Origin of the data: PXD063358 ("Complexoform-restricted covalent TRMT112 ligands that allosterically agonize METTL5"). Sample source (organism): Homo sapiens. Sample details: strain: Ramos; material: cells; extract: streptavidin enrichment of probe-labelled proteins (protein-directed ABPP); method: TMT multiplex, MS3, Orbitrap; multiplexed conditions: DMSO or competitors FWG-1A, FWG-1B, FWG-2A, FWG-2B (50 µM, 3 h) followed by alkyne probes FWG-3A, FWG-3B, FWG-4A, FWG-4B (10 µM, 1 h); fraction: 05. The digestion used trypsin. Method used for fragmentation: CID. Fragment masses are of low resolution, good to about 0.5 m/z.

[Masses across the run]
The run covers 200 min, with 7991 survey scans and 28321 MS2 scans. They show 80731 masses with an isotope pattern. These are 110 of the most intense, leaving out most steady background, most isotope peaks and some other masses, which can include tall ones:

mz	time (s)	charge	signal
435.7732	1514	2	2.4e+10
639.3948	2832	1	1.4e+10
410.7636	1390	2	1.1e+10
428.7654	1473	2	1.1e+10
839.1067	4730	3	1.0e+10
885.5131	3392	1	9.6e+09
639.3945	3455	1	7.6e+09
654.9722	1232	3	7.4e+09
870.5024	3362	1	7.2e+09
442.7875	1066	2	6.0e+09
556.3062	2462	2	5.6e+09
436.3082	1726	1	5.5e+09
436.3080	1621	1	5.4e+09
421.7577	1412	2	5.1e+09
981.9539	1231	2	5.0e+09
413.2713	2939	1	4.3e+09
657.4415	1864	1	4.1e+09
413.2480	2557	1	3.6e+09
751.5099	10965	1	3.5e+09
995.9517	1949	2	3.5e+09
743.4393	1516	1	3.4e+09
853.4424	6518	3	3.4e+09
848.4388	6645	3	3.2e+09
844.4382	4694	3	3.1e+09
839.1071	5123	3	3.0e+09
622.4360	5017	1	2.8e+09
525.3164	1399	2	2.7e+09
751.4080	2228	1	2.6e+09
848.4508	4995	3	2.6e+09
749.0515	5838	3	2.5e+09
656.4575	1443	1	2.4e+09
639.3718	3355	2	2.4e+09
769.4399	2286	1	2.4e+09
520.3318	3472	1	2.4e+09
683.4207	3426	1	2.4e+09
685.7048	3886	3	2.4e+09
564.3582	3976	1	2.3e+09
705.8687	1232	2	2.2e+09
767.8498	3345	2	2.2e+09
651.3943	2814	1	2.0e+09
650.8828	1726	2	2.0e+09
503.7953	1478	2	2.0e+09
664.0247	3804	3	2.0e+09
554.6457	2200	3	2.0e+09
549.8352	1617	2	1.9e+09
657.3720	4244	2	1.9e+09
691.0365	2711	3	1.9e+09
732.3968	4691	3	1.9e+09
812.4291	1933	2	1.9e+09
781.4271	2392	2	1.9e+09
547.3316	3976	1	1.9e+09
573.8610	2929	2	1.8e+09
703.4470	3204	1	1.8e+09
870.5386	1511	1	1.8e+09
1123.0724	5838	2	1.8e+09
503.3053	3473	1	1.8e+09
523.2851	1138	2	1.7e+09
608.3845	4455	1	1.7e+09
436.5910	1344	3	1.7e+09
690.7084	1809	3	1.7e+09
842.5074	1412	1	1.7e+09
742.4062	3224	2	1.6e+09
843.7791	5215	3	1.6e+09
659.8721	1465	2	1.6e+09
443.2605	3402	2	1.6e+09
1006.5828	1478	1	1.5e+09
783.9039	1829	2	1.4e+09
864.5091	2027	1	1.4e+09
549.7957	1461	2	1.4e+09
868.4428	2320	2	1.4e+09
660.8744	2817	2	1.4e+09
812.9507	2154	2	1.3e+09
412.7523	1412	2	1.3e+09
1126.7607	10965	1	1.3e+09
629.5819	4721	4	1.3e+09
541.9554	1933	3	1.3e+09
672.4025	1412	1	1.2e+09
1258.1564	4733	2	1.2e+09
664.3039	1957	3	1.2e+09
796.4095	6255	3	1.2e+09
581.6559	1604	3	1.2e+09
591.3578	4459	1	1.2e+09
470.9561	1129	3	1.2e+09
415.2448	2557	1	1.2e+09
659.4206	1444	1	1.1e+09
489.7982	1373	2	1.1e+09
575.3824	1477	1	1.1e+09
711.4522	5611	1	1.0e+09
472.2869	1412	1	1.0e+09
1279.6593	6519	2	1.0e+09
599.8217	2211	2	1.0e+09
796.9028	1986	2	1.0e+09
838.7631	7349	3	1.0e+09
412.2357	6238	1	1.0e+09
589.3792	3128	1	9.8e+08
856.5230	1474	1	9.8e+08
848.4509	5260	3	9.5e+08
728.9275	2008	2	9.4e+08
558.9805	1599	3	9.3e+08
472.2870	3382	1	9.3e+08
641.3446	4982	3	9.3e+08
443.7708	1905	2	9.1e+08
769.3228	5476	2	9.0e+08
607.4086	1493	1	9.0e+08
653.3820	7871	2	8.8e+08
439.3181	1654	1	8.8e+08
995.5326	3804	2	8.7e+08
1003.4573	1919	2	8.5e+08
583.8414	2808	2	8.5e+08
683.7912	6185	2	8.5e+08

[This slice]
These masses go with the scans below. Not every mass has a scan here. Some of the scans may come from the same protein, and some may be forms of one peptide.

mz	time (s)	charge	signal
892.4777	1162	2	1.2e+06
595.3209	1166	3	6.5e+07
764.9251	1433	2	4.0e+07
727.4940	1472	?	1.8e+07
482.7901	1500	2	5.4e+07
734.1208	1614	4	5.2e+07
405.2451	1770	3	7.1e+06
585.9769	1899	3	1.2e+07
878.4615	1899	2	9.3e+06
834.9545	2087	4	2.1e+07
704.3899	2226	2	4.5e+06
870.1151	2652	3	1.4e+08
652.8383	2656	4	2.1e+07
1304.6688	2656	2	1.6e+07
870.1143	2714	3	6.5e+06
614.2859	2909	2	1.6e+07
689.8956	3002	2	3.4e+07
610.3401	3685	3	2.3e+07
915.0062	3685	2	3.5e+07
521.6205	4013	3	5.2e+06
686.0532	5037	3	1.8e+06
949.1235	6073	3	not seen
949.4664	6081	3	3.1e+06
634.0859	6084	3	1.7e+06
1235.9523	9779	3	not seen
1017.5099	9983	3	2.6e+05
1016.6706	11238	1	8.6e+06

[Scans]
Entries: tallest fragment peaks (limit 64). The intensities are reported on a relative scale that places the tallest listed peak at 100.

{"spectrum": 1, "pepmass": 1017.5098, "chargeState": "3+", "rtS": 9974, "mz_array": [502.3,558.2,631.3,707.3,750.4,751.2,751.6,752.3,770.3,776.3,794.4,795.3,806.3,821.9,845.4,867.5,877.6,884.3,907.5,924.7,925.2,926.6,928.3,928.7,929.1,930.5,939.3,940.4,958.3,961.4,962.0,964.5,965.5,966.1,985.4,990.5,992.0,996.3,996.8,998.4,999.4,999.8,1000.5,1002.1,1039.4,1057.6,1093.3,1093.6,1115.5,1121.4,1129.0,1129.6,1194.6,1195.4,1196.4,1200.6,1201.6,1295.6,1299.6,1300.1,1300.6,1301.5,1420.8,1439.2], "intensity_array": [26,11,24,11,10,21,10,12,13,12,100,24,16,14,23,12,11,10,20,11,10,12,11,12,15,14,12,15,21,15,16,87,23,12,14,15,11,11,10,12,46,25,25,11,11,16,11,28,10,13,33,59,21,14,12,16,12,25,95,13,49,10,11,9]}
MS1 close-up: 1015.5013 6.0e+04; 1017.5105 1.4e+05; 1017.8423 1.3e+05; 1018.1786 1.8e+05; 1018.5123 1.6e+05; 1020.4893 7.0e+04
Peptide: ELPEFEGDVLAVGSQALTTEGIYEDVIR - 0.90
Protein: Protein Niban 3 (NIBAN3, Q86XR2)
Peaks accounted for:
794.4  y6
1299.6  b12
964.5  y8
1129.6  b10
1129.0  b22²⁺
1093.6  y9
502.3  y4
1295.6  y11
795.3  y6 iso1
631.3  y5
965.5  y8 iso1
1194.6  y10
907.5  y7
962.0  y18²⁺
1200.6  b11
929.1  b18²⁺
1195.4  y10 iso1
821.9  b16²⁺
1201.6  b11 iso1
1439.2  b27²⁺

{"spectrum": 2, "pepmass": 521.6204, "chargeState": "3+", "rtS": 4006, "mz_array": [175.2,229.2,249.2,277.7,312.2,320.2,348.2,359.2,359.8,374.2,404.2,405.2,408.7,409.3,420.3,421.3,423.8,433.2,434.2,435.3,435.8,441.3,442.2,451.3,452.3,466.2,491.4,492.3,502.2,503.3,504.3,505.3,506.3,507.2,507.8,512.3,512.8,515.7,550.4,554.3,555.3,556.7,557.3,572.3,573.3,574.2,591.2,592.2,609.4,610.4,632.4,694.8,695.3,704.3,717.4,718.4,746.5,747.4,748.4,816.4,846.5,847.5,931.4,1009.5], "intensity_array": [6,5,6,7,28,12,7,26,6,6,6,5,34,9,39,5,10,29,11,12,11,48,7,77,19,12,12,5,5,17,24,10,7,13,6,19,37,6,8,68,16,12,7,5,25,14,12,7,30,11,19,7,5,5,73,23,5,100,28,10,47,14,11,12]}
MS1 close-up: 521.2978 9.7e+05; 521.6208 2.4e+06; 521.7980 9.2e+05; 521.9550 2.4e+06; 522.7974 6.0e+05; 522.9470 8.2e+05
Peptide: (+304.21)-DVLDVYIEHR - 0.99
Protein: DNA replication licensing factor MCM7 (MCM7, P33993)
Peaks accounted for:
747.4  b4
717.4  y5
554.3  y4
441.3  y3
846.5  b5
420.3  b1
408.7  y6²⁺
748.4  b4 iso1
312.2  y2
359.2  y5²⁺
718.4  y5 iso1
632.4  b3
555.3  y4 iso1
847.5  b5 iso1
491.4  a2
1009.5  b6
466.2  y7²⁺
931.4  y7
423.8  b5²⁺
816.4  y6
277.7  y4²⁺
442.2  y3 iso1
694.8  b9²⁺
515.7  prec-H2O³⁺
175.2  y1
421.3  b1 iso1
572.3  y9²⁺

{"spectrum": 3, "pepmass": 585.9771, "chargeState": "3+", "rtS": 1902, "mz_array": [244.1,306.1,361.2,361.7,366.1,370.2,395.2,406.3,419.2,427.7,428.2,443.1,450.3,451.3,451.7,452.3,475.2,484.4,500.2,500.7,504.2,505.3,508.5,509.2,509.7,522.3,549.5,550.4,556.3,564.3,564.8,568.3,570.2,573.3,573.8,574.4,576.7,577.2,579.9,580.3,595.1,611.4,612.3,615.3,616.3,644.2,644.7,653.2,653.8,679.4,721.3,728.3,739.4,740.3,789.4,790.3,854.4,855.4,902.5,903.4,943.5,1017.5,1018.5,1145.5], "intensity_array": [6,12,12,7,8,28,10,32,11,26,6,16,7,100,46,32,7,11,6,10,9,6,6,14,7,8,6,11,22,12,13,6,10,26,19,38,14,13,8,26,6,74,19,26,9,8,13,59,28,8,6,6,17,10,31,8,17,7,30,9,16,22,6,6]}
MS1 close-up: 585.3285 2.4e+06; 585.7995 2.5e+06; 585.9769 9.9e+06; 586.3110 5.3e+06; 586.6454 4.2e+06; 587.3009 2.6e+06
Peptide: (+304.21)-TPDGNLDQC(+57.02)K(+304.21) - 0.99
Protein: High affinity cationic amino acid transporter 1 (SLC7A1, P30825)
Peaks accounted for:
451.3  y1
611.4  y2
653.2  b9²⁺
451.7  b6²⁺
406.3  b1
789.4  b5
902.5  b6
370.2  y3²⁺
427.7  y4²⁺
573.3  b8²⁺
580.3  prec-H2O³⁺
1017.5  b7
612.3  y2 iso1
854.4  y4
739.4  y3
509.2  b7²⁺
564.3  b8-H2O²⁺
484.4  y5²⁺
740.3  y3 iso1
570.2  y7²⁺
395.2  b5²⁺
903.4  b6 iso1
790.3  b5 iso1
644.2  b9-H2O²⁺
855.4  y4 iso1
1018.5  b7 iso1
500.2  b7-H2O²⁺
721.3  y3-H2O
1145.5  b8

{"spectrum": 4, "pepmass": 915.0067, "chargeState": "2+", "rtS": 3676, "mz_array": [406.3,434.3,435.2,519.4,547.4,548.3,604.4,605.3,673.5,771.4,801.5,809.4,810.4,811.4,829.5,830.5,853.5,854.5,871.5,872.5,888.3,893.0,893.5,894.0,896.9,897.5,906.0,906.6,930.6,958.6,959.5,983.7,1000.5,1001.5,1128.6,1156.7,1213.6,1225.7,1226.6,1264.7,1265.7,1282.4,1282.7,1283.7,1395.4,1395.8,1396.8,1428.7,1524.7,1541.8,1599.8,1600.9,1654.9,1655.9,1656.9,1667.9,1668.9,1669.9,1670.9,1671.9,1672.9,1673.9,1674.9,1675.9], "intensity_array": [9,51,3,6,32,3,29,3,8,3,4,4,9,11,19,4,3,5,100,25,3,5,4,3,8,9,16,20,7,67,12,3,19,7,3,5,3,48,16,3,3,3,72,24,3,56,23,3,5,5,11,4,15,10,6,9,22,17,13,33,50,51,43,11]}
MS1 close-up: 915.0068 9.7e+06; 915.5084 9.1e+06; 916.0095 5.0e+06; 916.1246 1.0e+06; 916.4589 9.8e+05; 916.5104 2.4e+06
Peptide: (+304.21)-ELGPQEPTGSQLLR - 0.99
Protein: Protein Niban 3 (NIBAN3, Q86XR2)
Peaks accounted for:
871.5  y8
1282.7  y12
958.6  b6
1395.8  y13
434.3  b1
1225.7  y11
547.4  b2
604.4  b3
872.5  y8 iso1
1396.8  y13 iso1
829.5  b5
1000.5  y9
906.0  prec-H2O²⁺
1226.6  y11 iso1
1654.9  b13
959.5  b6 iso1
811.4  b5-H2O
1655.9  b13 iso1
406.3  a1
930.6  a6
1001.5  y9 iso1
519.4  a2
1524.7  b12-NH3
1541.8  b12
854.5  y8-NH3
1156.7  b8
830.5  b5 iso1
801.5  a5
548.3  b2 iso1
435.2  b1 iso1
605.3  b3 iso1
1264.7  y12-H2O
853.5  y8-H2O
1428.7  b11
1213.6  b9

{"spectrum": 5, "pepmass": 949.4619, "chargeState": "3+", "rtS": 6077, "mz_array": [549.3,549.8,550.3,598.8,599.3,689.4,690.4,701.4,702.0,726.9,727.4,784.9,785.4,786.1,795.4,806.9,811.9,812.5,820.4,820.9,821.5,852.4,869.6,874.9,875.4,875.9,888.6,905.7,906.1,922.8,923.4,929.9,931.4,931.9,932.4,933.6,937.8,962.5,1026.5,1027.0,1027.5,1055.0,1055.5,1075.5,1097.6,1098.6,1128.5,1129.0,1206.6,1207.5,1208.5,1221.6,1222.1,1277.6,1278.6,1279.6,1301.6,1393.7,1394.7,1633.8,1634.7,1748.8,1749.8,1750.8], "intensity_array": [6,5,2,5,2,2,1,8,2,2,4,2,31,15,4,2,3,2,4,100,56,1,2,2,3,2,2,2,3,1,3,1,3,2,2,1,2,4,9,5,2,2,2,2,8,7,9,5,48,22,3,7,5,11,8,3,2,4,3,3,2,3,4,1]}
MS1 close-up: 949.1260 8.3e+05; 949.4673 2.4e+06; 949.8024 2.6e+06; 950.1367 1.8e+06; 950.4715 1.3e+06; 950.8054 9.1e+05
Peptide: (+304.21)-QWAGVDSTEDPEEPPDVSWAVAR selected as M+1 - 0.50
Protein: TIR domain-containing adapter molecule 1 (TICAM1, Q8IUC6), if the peptide is right
Peaks accounted for:
1206.6  b19-H2O²⁺
1097.6  y10
1098.6  y10 iso1
549.3  y10²⁺
1749.8  b13 iso1
1393.7  b10
923.4  b14²⁺
1748.8  b13
1394.7  b10 iso1
689.4  y6

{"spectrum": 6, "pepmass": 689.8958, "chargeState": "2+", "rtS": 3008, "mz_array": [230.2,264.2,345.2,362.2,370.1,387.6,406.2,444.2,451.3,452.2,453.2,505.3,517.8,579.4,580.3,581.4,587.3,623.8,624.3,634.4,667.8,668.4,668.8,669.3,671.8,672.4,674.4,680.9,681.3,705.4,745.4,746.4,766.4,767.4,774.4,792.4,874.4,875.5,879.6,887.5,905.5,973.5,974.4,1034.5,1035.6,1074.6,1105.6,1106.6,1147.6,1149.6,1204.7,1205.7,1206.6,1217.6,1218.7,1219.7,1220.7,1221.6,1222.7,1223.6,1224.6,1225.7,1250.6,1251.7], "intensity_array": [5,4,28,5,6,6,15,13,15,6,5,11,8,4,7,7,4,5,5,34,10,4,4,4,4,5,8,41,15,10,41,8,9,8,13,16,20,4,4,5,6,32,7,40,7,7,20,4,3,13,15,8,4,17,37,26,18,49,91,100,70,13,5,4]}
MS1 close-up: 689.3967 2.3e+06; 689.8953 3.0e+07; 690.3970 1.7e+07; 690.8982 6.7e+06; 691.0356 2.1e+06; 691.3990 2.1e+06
Peptide: (+304.21)-TVEASLEAVR - 0.99
Protein: Protein Niban 3 (NIBAN3, Q86XR2)
Peaks accounted for:
680.9  prec-H2O²⁺
745.4  y7
1034.5  b7
634.4  b3
973.5  y9
345.2  y3
1105.6  b8
874.4  y8
792.4  b5
406.2  b1
1204.7  b9
774.4  b5-H2O
505.3  b2
705.4  b4
674.4  y6
746.4  y7 iso1
1205.7  b9 iso1
1035.6  b7 iso1
974.4  y9 iso1
905.5  b6
887.5  b6-H2O
1106.6  b8 iso1
587.3  y5
875.5  y8 iso1

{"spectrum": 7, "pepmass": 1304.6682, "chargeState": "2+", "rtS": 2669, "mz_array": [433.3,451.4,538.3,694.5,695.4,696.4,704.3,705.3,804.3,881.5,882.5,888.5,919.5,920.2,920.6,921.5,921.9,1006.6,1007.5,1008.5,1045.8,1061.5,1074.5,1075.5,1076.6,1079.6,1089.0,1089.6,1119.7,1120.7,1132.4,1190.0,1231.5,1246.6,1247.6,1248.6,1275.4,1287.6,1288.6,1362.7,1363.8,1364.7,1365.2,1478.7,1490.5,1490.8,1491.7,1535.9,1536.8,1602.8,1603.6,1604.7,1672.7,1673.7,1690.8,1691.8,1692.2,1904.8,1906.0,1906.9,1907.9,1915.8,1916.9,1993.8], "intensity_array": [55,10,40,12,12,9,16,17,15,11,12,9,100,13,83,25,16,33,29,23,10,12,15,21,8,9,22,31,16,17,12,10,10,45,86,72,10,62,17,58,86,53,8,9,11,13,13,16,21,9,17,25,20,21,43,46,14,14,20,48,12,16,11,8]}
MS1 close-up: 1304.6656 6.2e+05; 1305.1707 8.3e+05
Peptide: (+304.21)-QPSSPSGEGDGGELSPQGVSK(+304.21) - 0.99
Protein: Raftlin (RFTN1, Q14699)
Peaks accounted for:
919.5  y6
1362.7  y11
433.3  b1 or y1-H2O
1246.6  b10
538.3  y2
1006.6  y7
1089.0  y20²⁺
1673.7  b15-NH3 iso1
1906.0  y17 iso1
1672.7  b15-NH3
1119.7  y8
704.3  b4
1074.5  b8
1904.8  y17
694.5  y4
451.4  y1
1602.8  b14
888.5  b6

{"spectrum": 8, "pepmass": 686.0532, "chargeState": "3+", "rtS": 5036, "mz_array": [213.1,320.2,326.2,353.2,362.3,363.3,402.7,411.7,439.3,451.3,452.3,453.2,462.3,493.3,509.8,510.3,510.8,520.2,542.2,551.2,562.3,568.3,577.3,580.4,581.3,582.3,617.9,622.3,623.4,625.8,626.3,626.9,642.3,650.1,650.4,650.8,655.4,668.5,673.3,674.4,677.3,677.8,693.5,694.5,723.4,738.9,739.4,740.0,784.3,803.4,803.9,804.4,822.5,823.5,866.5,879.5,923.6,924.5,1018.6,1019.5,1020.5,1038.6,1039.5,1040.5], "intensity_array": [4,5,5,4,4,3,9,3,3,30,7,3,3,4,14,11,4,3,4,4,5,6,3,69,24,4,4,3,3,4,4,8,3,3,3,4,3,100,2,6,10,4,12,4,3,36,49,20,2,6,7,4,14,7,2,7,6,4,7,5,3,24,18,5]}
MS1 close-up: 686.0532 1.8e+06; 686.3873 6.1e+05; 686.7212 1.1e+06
Peptide: (+304.21)-GM(+15.99)ITVTDPDLIEK(+304.21) - 0.99
Protein: Ubiquitin-like modifier-activating enzyme 6 (UBA6, A0AVT1)
Peaks accounted for:
580.4  y2
739.4  b11²⁺
451.3  y1
1038.6  b7
581.3  y2 iso1
1039.5  b7 iso1
509.8  y6²⁺
822.5  b5
693.5  y3
1018.6  y6
823.5  b5 iso1
452.3  y1 iso1
803.4  b12²⁺
923.6  b6
568.3  b8²⁺
562.3  y2-H2O
1019.5  y6 iso1
625.8  b9²⁺
694.5  y3 iso1
617.9  y8²⁺
924.5  b6 iso1
362.3  b1
462.3  b6²⁺
622.3  b3
723.4  b4

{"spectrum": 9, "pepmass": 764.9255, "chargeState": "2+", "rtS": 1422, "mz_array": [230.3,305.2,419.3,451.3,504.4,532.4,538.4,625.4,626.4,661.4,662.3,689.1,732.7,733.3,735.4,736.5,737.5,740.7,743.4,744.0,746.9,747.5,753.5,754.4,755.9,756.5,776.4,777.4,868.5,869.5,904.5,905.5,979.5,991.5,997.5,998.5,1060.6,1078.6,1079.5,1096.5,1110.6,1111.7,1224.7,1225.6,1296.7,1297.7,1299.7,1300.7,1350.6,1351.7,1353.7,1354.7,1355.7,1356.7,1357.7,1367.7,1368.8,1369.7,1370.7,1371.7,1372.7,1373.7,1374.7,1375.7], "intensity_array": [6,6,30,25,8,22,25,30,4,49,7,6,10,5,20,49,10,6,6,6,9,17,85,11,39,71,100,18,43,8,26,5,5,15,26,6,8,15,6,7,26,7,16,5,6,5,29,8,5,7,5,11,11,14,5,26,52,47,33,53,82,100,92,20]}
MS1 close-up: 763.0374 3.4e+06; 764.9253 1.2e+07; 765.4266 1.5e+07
Peptide: (+304.21)-NLEDQSSK(+304.21) - 0.99
Protein: Raftlin (RFTN1, Q14699)
Peaks accounted for:
776.4  b4
753.5  y4
661.4  b3
736.5  y4-NH3
868.5  y5
755.9  prec-H2O²⁺
419.3  b1
625.4  y3
997.5  y6
1110.6  y7
904.5  b5
451.3  y1
538.4  y2
532.4  b2
735.4  y4-H2O
777.4  b4 iso1
991.5  b6
1078.6  b7
754.4  y4 iso1
737.5  y4-NH3 iso1
504.4  a2
869.5  y5 iso1
1060.6  b7-H2O
662.3  b3 iso1
1111.7  y7 iso1
998.5  y6 iso1
1079.5  b7 iso1
905.5  b5 iso1
979.5  y6-H2O
626.4  y3 iso1

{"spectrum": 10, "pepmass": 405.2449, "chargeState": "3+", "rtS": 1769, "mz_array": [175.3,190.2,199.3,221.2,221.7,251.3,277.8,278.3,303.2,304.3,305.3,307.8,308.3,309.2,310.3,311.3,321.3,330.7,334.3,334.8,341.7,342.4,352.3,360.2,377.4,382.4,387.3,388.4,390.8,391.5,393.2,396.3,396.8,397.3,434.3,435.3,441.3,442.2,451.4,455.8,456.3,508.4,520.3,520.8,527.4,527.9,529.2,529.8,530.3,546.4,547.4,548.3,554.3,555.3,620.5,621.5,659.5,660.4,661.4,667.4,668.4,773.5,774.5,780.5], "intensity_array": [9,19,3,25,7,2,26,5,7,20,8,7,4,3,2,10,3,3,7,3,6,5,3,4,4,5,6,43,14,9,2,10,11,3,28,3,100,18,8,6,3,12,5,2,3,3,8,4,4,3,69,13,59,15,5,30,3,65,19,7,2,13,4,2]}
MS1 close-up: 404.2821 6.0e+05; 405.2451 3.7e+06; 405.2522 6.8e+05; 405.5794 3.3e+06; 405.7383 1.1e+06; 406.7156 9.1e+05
Peptide: (+304.21)-ELLIHER - 0.99
Protein: Ubiquitin thioesterase otulin (OTULIN, Q96BN8)
Peaks accounted for:
441.3  y3
547.4  b2
660.4  b3
554.3  y4
434.3  b1
277.8  y4²⁺
221.2  y3²⁺
304.3  y2
661.4  b3 iso1
442.2  y3 iso1
555.3  y4 iso1
390.8  y6²⁺
773.5  b4
548.3  b2 iso1
175.3  y1
334.3  y5²⁺
667.4  y5
387.3  b4²⁺
520.3  b6²⁺
774.5  b4 iso1
435.3  b1 iso1
668.4  y5 iso1
780.5  y6

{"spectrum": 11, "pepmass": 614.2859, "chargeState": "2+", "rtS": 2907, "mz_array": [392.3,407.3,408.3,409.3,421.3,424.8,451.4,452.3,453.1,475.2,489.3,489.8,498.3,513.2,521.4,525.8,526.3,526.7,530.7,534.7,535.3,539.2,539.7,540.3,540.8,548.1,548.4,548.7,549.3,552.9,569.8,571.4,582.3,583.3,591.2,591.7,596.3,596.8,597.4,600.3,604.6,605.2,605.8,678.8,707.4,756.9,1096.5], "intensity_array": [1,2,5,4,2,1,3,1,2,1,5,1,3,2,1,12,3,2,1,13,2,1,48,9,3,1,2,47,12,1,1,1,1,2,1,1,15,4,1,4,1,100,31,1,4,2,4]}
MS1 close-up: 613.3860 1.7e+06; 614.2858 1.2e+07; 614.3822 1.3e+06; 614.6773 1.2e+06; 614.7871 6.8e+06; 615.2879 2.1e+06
Peptide: unidentified

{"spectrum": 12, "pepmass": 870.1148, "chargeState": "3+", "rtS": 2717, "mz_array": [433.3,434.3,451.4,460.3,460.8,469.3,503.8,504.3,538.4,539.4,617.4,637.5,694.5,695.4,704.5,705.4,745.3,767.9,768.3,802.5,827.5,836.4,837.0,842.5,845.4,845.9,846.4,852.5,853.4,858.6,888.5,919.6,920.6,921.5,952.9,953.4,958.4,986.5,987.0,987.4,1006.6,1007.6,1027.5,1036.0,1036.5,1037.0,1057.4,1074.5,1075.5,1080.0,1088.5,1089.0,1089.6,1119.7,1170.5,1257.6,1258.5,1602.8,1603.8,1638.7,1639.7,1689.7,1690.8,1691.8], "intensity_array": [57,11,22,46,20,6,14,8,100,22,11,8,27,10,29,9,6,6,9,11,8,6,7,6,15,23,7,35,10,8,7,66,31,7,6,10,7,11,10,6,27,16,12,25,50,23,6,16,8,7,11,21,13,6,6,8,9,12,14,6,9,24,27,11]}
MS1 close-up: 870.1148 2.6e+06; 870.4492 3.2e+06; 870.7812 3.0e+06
The same neutral mass as scan 7, at another charge. The peaks in common include that scan's b14, y1, y2, y4, y6, y7, y8 and y20²⁺.
Peptide: (+304.21)-QPSSPSGEGDGGELSPQGVSK(+304.21) - 0.99
Protein: Raftlin (RFTN1, Q14699)
Peaks accounted for:
538.4  y2
919.6  y6
433.3  b1
1036.5  b19²⁺
460.3  y6²⁺
920.6  y6 iso1
704.5  b4
1690.8  b15 iso1
694.5  y4
1006.6  y7
1689.7  b15
539.4  y2 iso1
451.4  y1
1089.0  y20²⁺
1074.5  b8
1007.6  y7 iso1
845.4  b15²⁺
1603.8  b14 iso1
503.8  y7²⁺
1602.8  b14
986.5  b18²⁺
434.3  b1 iso1
617.4  b3
695.4  y4 iso1
953.4  y17²⁺
705.4  b4 iso1
768.3  y13²⁺
1075.5  b8 iso1
637.5  y3
888.5  b6
836.4  b15-H2O²⁺
1119.7  y8
745.3  b13²⁺

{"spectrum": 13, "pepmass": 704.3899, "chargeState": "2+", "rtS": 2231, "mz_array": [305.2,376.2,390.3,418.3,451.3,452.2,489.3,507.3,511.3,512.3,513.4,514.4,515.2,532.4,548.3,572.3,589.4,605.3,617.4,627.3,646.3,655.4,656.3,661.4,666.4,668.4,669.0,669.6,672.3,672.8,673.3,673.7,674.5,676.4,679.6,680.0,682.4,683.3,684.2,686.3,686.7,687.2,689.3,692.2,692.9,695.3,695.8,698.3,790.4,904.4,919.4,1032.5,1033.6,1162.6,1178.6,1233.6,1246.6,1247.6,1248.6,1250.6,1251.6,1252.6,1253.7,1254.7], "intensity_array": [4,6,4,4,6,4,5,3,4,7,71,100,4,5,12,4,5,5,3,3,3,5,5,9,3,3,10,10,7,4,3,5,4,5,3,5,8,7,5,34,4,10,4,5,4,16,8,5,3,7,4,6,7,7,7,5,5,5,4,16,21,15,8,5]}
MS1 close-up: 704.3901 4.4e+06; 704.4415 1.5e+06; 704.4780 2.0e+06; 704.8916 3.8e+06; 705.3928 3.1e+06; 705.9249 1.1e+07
Peptide: (+304.21)-ALSSQLEEAR - 0.90
Protein: Serine/threonine-protein kinase MRCK gamma (CDC42BPG, Q6DT37)
Peaks accounted for:
695.3  prec-H2O²⁺
548.3  a3
1162.6  b8
1033.6  b7
1032.5  y9
376.2  b1
489.3  b2
1233.6  b9
919.4  y8

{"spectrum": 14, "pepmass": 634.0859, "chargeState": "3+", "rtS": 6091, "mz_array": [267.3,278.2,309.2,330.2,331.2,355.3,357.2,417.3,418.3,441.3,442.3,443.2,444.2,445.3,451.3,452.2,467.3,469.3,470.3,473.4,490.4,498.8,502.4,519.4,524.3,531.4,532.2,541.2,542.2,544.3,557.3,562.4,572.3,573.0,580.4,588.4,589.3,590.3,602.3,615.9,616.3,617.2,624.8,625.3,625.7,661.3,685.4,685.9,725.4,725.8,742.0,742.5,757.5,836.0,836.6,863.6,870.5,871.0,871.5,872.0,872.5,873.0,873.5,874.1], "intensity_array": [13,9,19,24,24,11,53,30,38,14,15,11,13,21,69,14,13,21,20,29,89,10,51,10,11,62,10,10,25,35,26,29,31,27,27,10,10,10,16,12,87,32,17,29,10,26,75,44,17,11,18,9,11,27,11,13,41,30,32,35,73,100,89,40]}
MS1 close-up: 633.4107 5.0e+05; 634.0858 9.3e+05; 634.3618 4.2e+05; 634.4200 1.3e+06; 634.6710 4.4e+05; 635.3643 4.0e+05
Peptide: (+304.21)-LIPEFIK(+304.21)K(+304.21) - 0.99
Protein: Raftlin (RFTN1, Q14699)
Peaks accounted for:
685.4  y6²⁺
451.3  y1
531.4  b2
418.3  b1
572.3  y4²⁺
742.0  y7²⁺
725.4  b7²⁺
452.2  y1 iso1
757.5  b4
532.2  b2 iso1

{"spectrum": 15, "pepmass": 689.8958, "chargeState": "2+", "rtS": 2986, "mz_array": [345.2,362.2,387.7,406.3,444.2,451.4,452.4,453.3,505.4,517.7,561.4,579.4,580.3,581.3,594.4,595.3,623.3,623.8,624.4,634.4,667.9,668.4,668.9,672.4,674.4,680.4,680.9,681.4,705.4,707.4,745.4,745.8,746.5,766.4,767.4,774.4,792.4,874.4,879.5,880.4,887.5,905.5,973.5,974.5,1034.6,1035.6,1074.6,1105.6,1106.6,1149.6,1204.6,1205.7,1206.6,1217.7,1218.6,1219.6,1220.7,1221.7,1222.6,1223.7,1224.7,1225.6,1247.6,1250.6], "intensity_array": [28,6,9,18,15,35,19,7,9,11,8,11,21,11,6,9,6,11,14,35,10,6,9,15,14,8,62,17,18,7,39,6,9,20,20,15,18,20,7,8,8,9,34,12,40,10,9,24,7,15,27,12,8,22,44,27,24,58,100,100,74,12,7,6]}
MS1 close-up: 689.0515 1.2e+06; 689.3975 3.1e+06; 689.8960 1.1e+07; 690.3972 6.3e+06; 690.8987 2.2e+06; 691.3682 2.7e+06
Same precursor as scan 6 and at about the same time. The peaks in common include that scan's b7, b8, b9, y3, y6, y7, y8 and y9.
Peptide: (+304.21)-TVEASLEAVR - 0.99
Protein: Protein Niban 3 (NIBAN3, Q86XR2)
Peaks accounted for:
680.9  prec-H2O²⁺
1034.6  b7
745.4  y7
634.4  b3
973.5  y9
345.2  y3
1204.6  b9
1105.6  b8
874.4  y8
705.4  b4
406.3  b1
792.4  b5
774.4  b5-H2O
674.4  y6
1205.7  b9 iso1
974.5  y9 iso1
1035.6  b7 iso1
505.4  b2
905.5  b6
887.5  b6-H2O
1106.6  b8 iso1

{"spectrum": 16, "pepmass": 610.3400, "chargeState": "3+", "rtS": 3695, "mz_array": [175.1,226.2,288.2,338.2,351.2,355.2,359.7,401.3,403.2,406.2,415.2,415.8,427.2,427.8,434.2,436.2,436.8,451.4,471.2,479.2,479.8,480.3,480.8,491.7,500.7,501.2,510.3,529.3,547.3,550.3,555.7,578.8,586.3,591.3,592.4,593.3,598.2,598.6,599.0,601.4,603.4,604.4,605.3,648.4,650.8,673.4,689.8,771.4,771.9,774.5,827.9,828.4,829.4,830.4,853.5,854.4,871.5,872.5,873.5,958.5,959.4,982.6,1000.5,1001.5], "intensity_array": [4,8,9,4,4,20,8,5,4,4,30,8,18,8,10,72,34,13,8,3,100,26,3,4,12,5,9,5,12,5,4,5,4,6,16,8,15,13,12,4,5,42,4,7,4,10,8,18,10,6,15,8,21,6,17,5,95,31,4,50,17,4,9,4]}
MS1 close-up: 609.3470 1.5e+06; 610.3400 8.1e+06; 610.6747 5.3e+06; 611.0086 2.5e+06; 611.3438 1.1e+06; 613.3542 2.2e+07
Same neutral mass as scan 4, in a different charge state and at about the same time. Shared peaks include that scan's b1, b2, b3, b5, b6, y8 and y9.
Peptide: (+304.21)-ELGPQEPTGSQLLR - 0.99
Protein: Protein Niban 3 (NIBAN3, Q86XR2)
Peaks accounted for:
479.8  b6²⁺
871.5  y8
436.2  y8²⁺
958.5  b6
604.4  b3
872.5  y8 iso1
415.2  b5²⁺
829.4  b5
771.4  b12²⁺
427.2  y8-H2O²⁺
853.5  y8-H2O
959.4  b6 iso1
827.9  b13²⁺
500.7  y9²⁺
547.3  b2
434.2  b1
673.4  y6
1000.5  y9
288.2  y2
774.5  y7
830.4  b5 iso1
401.3  y3
854.4  y8-H2O iso1
578.8  b8²⁺
491.7  y9-H2O²⁺
586.3  b3-H2O
650.8  b10²⁺
605.3  b3 iso1
1001.5  y9 iso1
175.1  y1
406.2  a1

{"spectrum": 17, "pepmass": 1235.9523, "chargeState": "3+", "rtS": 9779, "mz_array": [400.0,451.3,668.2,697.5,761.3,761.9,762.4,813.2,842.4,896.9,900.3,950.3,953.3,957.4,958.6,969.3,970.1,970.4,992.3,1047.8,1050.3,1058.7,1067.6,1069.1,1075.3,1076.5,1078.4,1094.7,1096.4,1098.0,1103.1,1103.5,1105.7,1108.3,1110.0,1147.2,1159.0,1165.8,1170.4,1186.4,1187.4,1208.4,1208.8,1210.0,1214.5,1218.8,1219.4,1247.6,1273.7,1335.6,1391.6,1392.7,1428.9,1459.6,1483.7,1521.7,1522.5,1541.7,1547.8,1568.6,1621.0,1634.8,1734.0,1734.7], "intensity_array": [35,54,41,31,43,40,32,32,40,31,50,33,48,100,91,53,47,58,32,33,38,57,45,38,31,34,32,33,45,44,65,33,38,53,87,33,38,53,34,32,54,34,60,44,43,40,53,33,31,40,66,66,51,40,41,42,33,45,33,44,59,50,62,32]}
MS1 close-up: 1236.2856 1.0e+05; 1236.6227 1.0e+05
Peptide: (+304.21)-DSVSGELTLEGGALVLADQGVC(+57.02)C(+57.02)IDEFDK(+304.21) - 0.60
Protein: DNA replication licensing factor MCM7 (MCM7, P33993), if the peptide is right
Peaks accounted for:
957.4  y5
1392.7  b11
451.3  y1
1335.6  b10
842.4  y4
1159.0  b21²⁺
1186.4  y19²⁺
992.3  b7

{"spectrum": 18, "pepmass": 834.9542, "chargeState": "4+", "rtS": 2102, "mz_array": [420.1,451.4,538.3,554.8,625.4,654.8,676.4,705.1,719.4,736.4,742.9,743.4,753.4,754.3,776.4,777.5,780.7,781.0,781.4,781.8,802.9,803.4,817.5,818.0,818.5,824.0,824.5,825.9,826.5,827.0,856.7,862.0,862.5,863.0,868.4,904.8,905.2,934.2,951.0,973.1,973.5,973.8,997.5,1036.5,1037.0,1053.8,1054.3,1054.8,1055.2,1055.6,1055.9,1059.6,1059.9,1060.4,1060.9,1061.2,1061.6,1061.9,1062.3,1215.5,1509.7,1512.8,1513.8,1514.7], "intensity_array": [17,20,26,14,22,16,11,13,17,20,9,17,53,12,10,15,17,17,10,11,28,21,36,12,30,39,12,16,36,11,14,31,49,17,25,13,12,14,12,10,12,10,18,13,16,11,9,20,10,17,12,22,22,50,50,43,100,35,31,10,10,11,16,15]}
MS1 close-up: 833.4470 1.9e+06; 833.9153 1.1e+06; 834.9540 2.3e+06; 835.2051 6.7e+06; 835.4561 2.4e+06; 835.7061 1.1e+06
Compared with scan 9, the neutral mass is about 1807.95 Da heavier. The peaks in common include that scan's y1, y2, y3, y4, y5 and y6.
Peptide: (+304.21)-DK(+304.21)QQAEENEK(+304.21)NLEDQSSK(+304.21) - 0.99
Protein: Raftlin (RFTN1, Q14699)
Peaks accounted for:
753.4  y4
862.5  b14³⁺
824.0  b13³⁺
538.3  y2
868.4  y5
625.4  y3
736.4  y4-NH3
451.4  y1
997.5  y6
719.4  b7²⁺
420.1  b1
654.8  b6²⁺
934.2  b16³⁺
554.8  b4²⁺
973.5  y17³⁺
754.3  y4 iso1
824.5  a2
776.4  b8²⁺

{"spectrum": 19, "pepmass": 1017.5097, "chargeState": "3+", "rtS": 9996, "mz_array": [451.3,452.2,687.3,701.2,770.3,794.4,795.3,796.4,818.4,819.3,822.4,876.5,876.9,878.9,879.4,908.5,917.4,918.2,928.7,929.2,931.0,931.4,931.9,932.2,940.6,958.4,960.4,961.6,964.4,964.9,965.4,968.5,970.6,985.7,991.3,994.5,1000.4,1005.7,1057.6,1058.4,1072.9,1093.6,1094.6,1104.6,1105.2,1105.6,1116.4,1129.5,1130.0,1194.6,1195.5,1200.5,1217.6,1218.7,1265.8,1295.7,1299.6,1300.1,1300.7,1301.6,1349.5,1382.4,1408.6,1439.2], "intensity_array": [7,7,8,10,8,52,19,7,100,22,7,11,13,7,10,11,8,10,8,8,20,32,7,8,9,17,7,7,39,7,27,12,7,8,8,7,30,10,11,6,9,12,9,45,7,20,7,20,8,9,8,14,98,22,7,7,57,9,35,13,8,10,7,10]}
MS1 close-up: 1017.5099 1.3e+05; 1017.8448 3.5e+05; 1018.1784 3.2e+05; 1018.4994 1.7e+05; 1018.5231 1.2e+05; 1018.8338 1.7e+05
Same precursor as scan 1 and at about the same time. The peaks in common include scan 1's b18²⁺, b27²⁺, y6, y8, y9, y10, y11 and y18²⁺.
Peptide: ELPEFEGDVLAVGSQALTTEGIYEDVIR - 0.90
Protein: Protein Niban 3 (NIBAN3, Q86XR2)
Peaks accounted for:
1299.6  b12
794.4  y6
964.4  y8
1129.5  b10
795.3  y6 iso1
1200.5  b11
876.9  y16²⁺
1093.6  y9
1439.2  b27²⁺
1382.4  b26²⁺
1094.6  y9 iso1
1194.6  y10
1072.9  b21²⁺
929.2  b18²⁺
1195.5  y10 iso1
961.6  y18²⁺
1408.6  y12
970.6  b19-H2O²⁺
1295.7  y11
878.9  b17²⁺

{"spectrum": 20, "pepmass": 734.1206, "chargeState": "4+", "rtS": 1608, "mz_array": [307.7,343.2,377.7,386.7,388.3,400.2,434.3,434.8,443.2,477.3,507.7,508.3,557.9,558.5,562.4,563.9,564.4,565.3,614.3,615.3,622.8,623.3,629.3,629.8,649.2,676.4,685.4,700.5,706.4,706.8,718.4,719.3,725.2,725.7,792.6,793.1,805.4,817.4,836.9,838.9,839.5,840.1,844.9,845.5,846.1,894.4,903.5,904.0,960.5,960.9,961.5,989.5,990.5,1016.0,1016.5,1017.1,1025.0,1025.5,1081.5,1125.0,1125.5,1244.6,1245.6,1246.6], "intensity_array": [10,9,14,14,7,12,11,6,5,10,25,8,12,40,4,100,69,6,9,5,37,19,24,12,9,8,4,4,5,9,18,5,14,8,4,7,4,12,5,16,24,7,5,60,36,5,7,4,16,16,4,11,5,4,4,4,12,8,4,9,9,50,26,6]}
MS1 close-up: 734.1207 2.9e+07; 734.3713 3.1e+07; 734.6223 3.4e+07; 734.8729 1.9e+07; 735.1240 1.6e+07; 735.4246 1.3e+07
Peptide: (+304.21)-GDHASLENEK(+304.21)PGTGDVC(+57.02)SAPAGR - 0.99
Protein: Raftlin (RFTN1, Q14699)
Peaks accounted for:
845.5  b10²⁺ or b19³⁺
1244.6  y13
558.5  y6
622.8  y13²⁺
1245.6  y13 iso1
507.7  b7²⁺
629.3  b9²⁺
718.4  y7
838.9  y14²⁺
960.5  y16²⁺
386.7  b5²⁺
400.2  y4
1025.0  y17²⁺
817.4  y8
989.5  y10
307.7  b3²⁺
477.3  b2
614.3  b3
1125.0  y19²⁺
649.2  b13³⁺
343.2  b4²⁺
903.5  y15²⁺
719.3  y7 iso1
990.5  y10 iso1
443.2  b6²⁺
615.3  b3 iso1
685.4  b4
1081.5  y18²⁺
1016.0  y17-H2O²⁺

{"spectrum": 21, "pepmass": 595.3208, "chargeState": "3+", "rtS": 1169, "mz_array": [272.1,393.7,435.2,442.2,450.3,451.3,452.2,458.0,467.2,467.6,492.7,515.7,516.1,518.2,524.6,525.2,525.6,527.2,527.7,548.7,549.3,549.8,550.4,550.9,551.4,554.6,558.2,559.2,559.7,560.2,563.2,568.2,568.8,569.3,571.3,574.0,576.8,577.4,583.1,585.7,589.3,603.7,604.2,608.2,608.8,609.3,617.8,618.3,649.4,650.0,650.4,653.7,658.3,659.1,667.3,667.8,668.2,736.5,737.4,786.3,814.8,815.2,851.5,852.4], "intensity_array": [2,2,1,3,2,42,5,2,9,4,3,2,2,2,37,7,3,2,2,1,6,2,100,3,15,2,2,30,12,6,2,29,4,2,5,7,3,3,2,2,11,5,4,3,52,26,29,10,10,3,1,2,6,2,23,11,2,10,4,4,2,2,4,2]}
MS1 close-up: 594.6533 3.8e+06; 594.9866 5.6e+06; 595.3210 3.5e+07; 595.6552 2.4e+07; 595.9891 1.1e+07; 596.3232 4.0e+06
Peptide: (+304.21)-HESQM(+15.99)DSVVK(+304.21) - 0.99
Protein: Receptor expression-enhancing protein 5 (REEP5, Q00765)
Peaks accounted for:
550.4  y2
608.8  b8-H2O²⁺
451.3  y1
524.6  b6²⁺
559.2  b7-H2O²⁺
568.2  b7²⁺
617.8  b8²⁺
667.3  b9²⁺
589.3  prec-H2O³⁺
736.5  y4
649.4  y3
467.2  b5²⁺
452.2  y1 iso1
571.3  b2
737.4  y4 iso1
786.3  b4
851.5  y5
442.2  b1
852.4  y5 iso1

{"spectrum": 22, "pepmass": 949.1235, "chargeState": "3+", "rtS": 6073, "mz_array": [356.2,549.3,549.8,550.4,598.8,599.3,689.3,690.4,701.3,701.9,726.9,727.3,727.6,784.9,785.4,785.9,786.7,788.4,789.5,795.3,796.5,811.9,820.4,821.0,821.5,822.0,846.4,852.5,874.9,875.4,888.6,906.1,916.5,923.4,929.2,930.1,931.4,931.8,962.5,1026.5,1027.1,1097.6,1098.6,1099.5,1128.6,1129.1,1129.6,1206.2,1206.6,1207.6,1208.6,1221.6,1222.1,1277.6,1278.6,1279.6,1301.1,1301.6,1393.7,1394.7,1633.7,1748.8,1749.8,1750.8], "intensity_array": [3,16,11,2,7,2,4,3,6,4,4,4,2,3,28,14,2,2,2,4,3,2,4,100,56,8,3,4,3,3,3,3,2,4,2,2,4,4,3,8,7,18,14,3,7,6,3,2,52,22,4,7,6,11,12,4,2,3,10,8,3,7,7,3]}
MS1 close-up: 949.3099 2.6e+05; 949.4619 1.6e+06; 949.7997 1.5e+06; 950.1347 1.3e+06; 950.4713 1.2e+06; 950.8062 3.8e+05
Peptide: (+304.21)-QWAGVDSTEDPEEPPDVSWAVAR - 0.90
Protein: TIR domain-containing adapter molecule 1 (TICAM1, Q8IUC6)
Peaks accounted for:
1206.6  b19-H2O²⁺
1097.6  y10
549.3  y10²⁺
1098.6  y10 iso1
1278.6  b9
1393.7  b10
1394.7  b10 iso1
1749.8  b13 iso1
1748.8  b13
689.3  y6
923.4  b14²⁺
726.9  y13²⁺
1279.6  b9 iso1
846.4  b5
874.9  b13²⁺
788.4  y7

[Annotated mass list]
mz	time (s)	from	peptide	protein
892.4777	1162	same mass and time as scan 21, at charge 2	(+304.21)-HESQM(+15.99)DSVVK(+304.21)	REEP5
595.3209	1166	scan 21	(+304.21)-HESQM(+15.99)DSVVK(+304.21)	REEP5
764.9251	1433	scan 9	(+304.21)-NLEDQSSK(+304.21)	RFTN1
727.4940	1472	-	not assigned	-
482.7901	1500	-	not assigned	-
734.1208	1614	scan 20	(+304.21)-GDHASLENEK(+304.21)PGTGDVC(+57.02)SAPAGR	RFTN1
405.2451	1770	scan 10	(+304.21)-ELLIHER	OTULIN
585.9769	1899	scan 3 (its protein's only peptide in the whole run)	(+304.21)-TPDGNLDQC(+57.02)K(+304.21)	SLC7A1 (rests on one peptide)
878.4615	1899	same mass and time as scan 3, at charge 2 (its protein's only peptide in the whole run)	(+304.21)-TPDGNLDQC(+57.02)K(+304.21)	SLC7A1 (rests on one peptide)
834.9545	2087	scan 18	(+304.21)-DK(+304.21)QQAEENEK(+304.21)NLEDQSSK(+304.21)	RFTN1
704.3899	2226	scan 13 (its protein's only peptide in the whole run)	(+304.21)-ALSSQLEEAR	CDC42BPG (rests on one peptide)
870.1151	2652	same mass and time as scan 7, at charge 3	(+304.21)-QPSSPSGEGDGGELSPQGVSK(+304.21)	RFTN1
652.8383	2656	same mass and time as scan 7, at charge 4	(+304.21)-QPSSPSGEGDGGELSPQGVSK(+304.21)	RFTN1
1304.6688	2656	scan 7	(+304.21)-QPSSPSGEGDGGELSPQGVSK(+304.21)	RFTN1
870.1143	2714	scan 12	(+304.21)-QPSSPSGEGDGGELSPQGVSK(+304.21)	RFTN1
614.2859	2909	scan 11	not assigned	-
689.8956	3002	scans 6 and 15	(+304.21)-TVEASLEAVR	NIBAN3
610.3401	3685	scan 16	(+304.21)-ELGPQEPTGSQLLR	NIBAN3
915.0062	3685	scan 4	(+304.21)-ELGPQEPTGSQLLR	NIBAN3
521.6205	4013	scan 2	(+304.21)-DVLDVYIEHR	MCM7
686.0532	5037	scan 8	(+304.21)-GM(+15.99)ITVTDPDLIEK(+304.21)	UBA6
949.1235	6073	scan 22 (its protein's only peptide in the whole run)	(+304.21)-QWAGVDSTEDPEEPPDVSWAVAR	TICAM1 (rests on one peptide)
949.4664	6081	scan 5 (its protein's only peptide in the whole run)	(+304.21)-QWAGVDSTEDPEEPPDVSWAVAR selected as M+1 (uncertain)	TICAM1, if the peptide is right (rests on one peptide)
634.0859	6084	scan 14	(+304.21)-LIPEFIK(+304.21)K(+304.21)	RFTN1
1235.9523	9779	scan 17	(+304.21)-DSVSGELTLEGGALVLADQGVC(+57.02)C(+57.02)IDEFDK(+304.21) (uncertain)	MCM7, if the peptide is right
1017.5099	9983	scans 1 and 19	ELPEFEGDVLAVGSQALTTEGIYEDVIR	NIBAN3
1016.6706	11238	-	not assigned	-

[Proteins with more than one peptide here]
- Scans 1, 4, 6, 15, 16 and 19: 3 peptides of Protein Niban 3 (NIBAN3, Q86XR2). These scans cover residues 78-91, 386-395 and 550-577 of its 697 residues.
- Scans 7, 9, 12, 14, 18 and 20: 5 peptides of Raftlin (RFTN1, Q14699). These scans cover residues 140-147, 195-217, 236-256 and 470-487 of its 578 residues.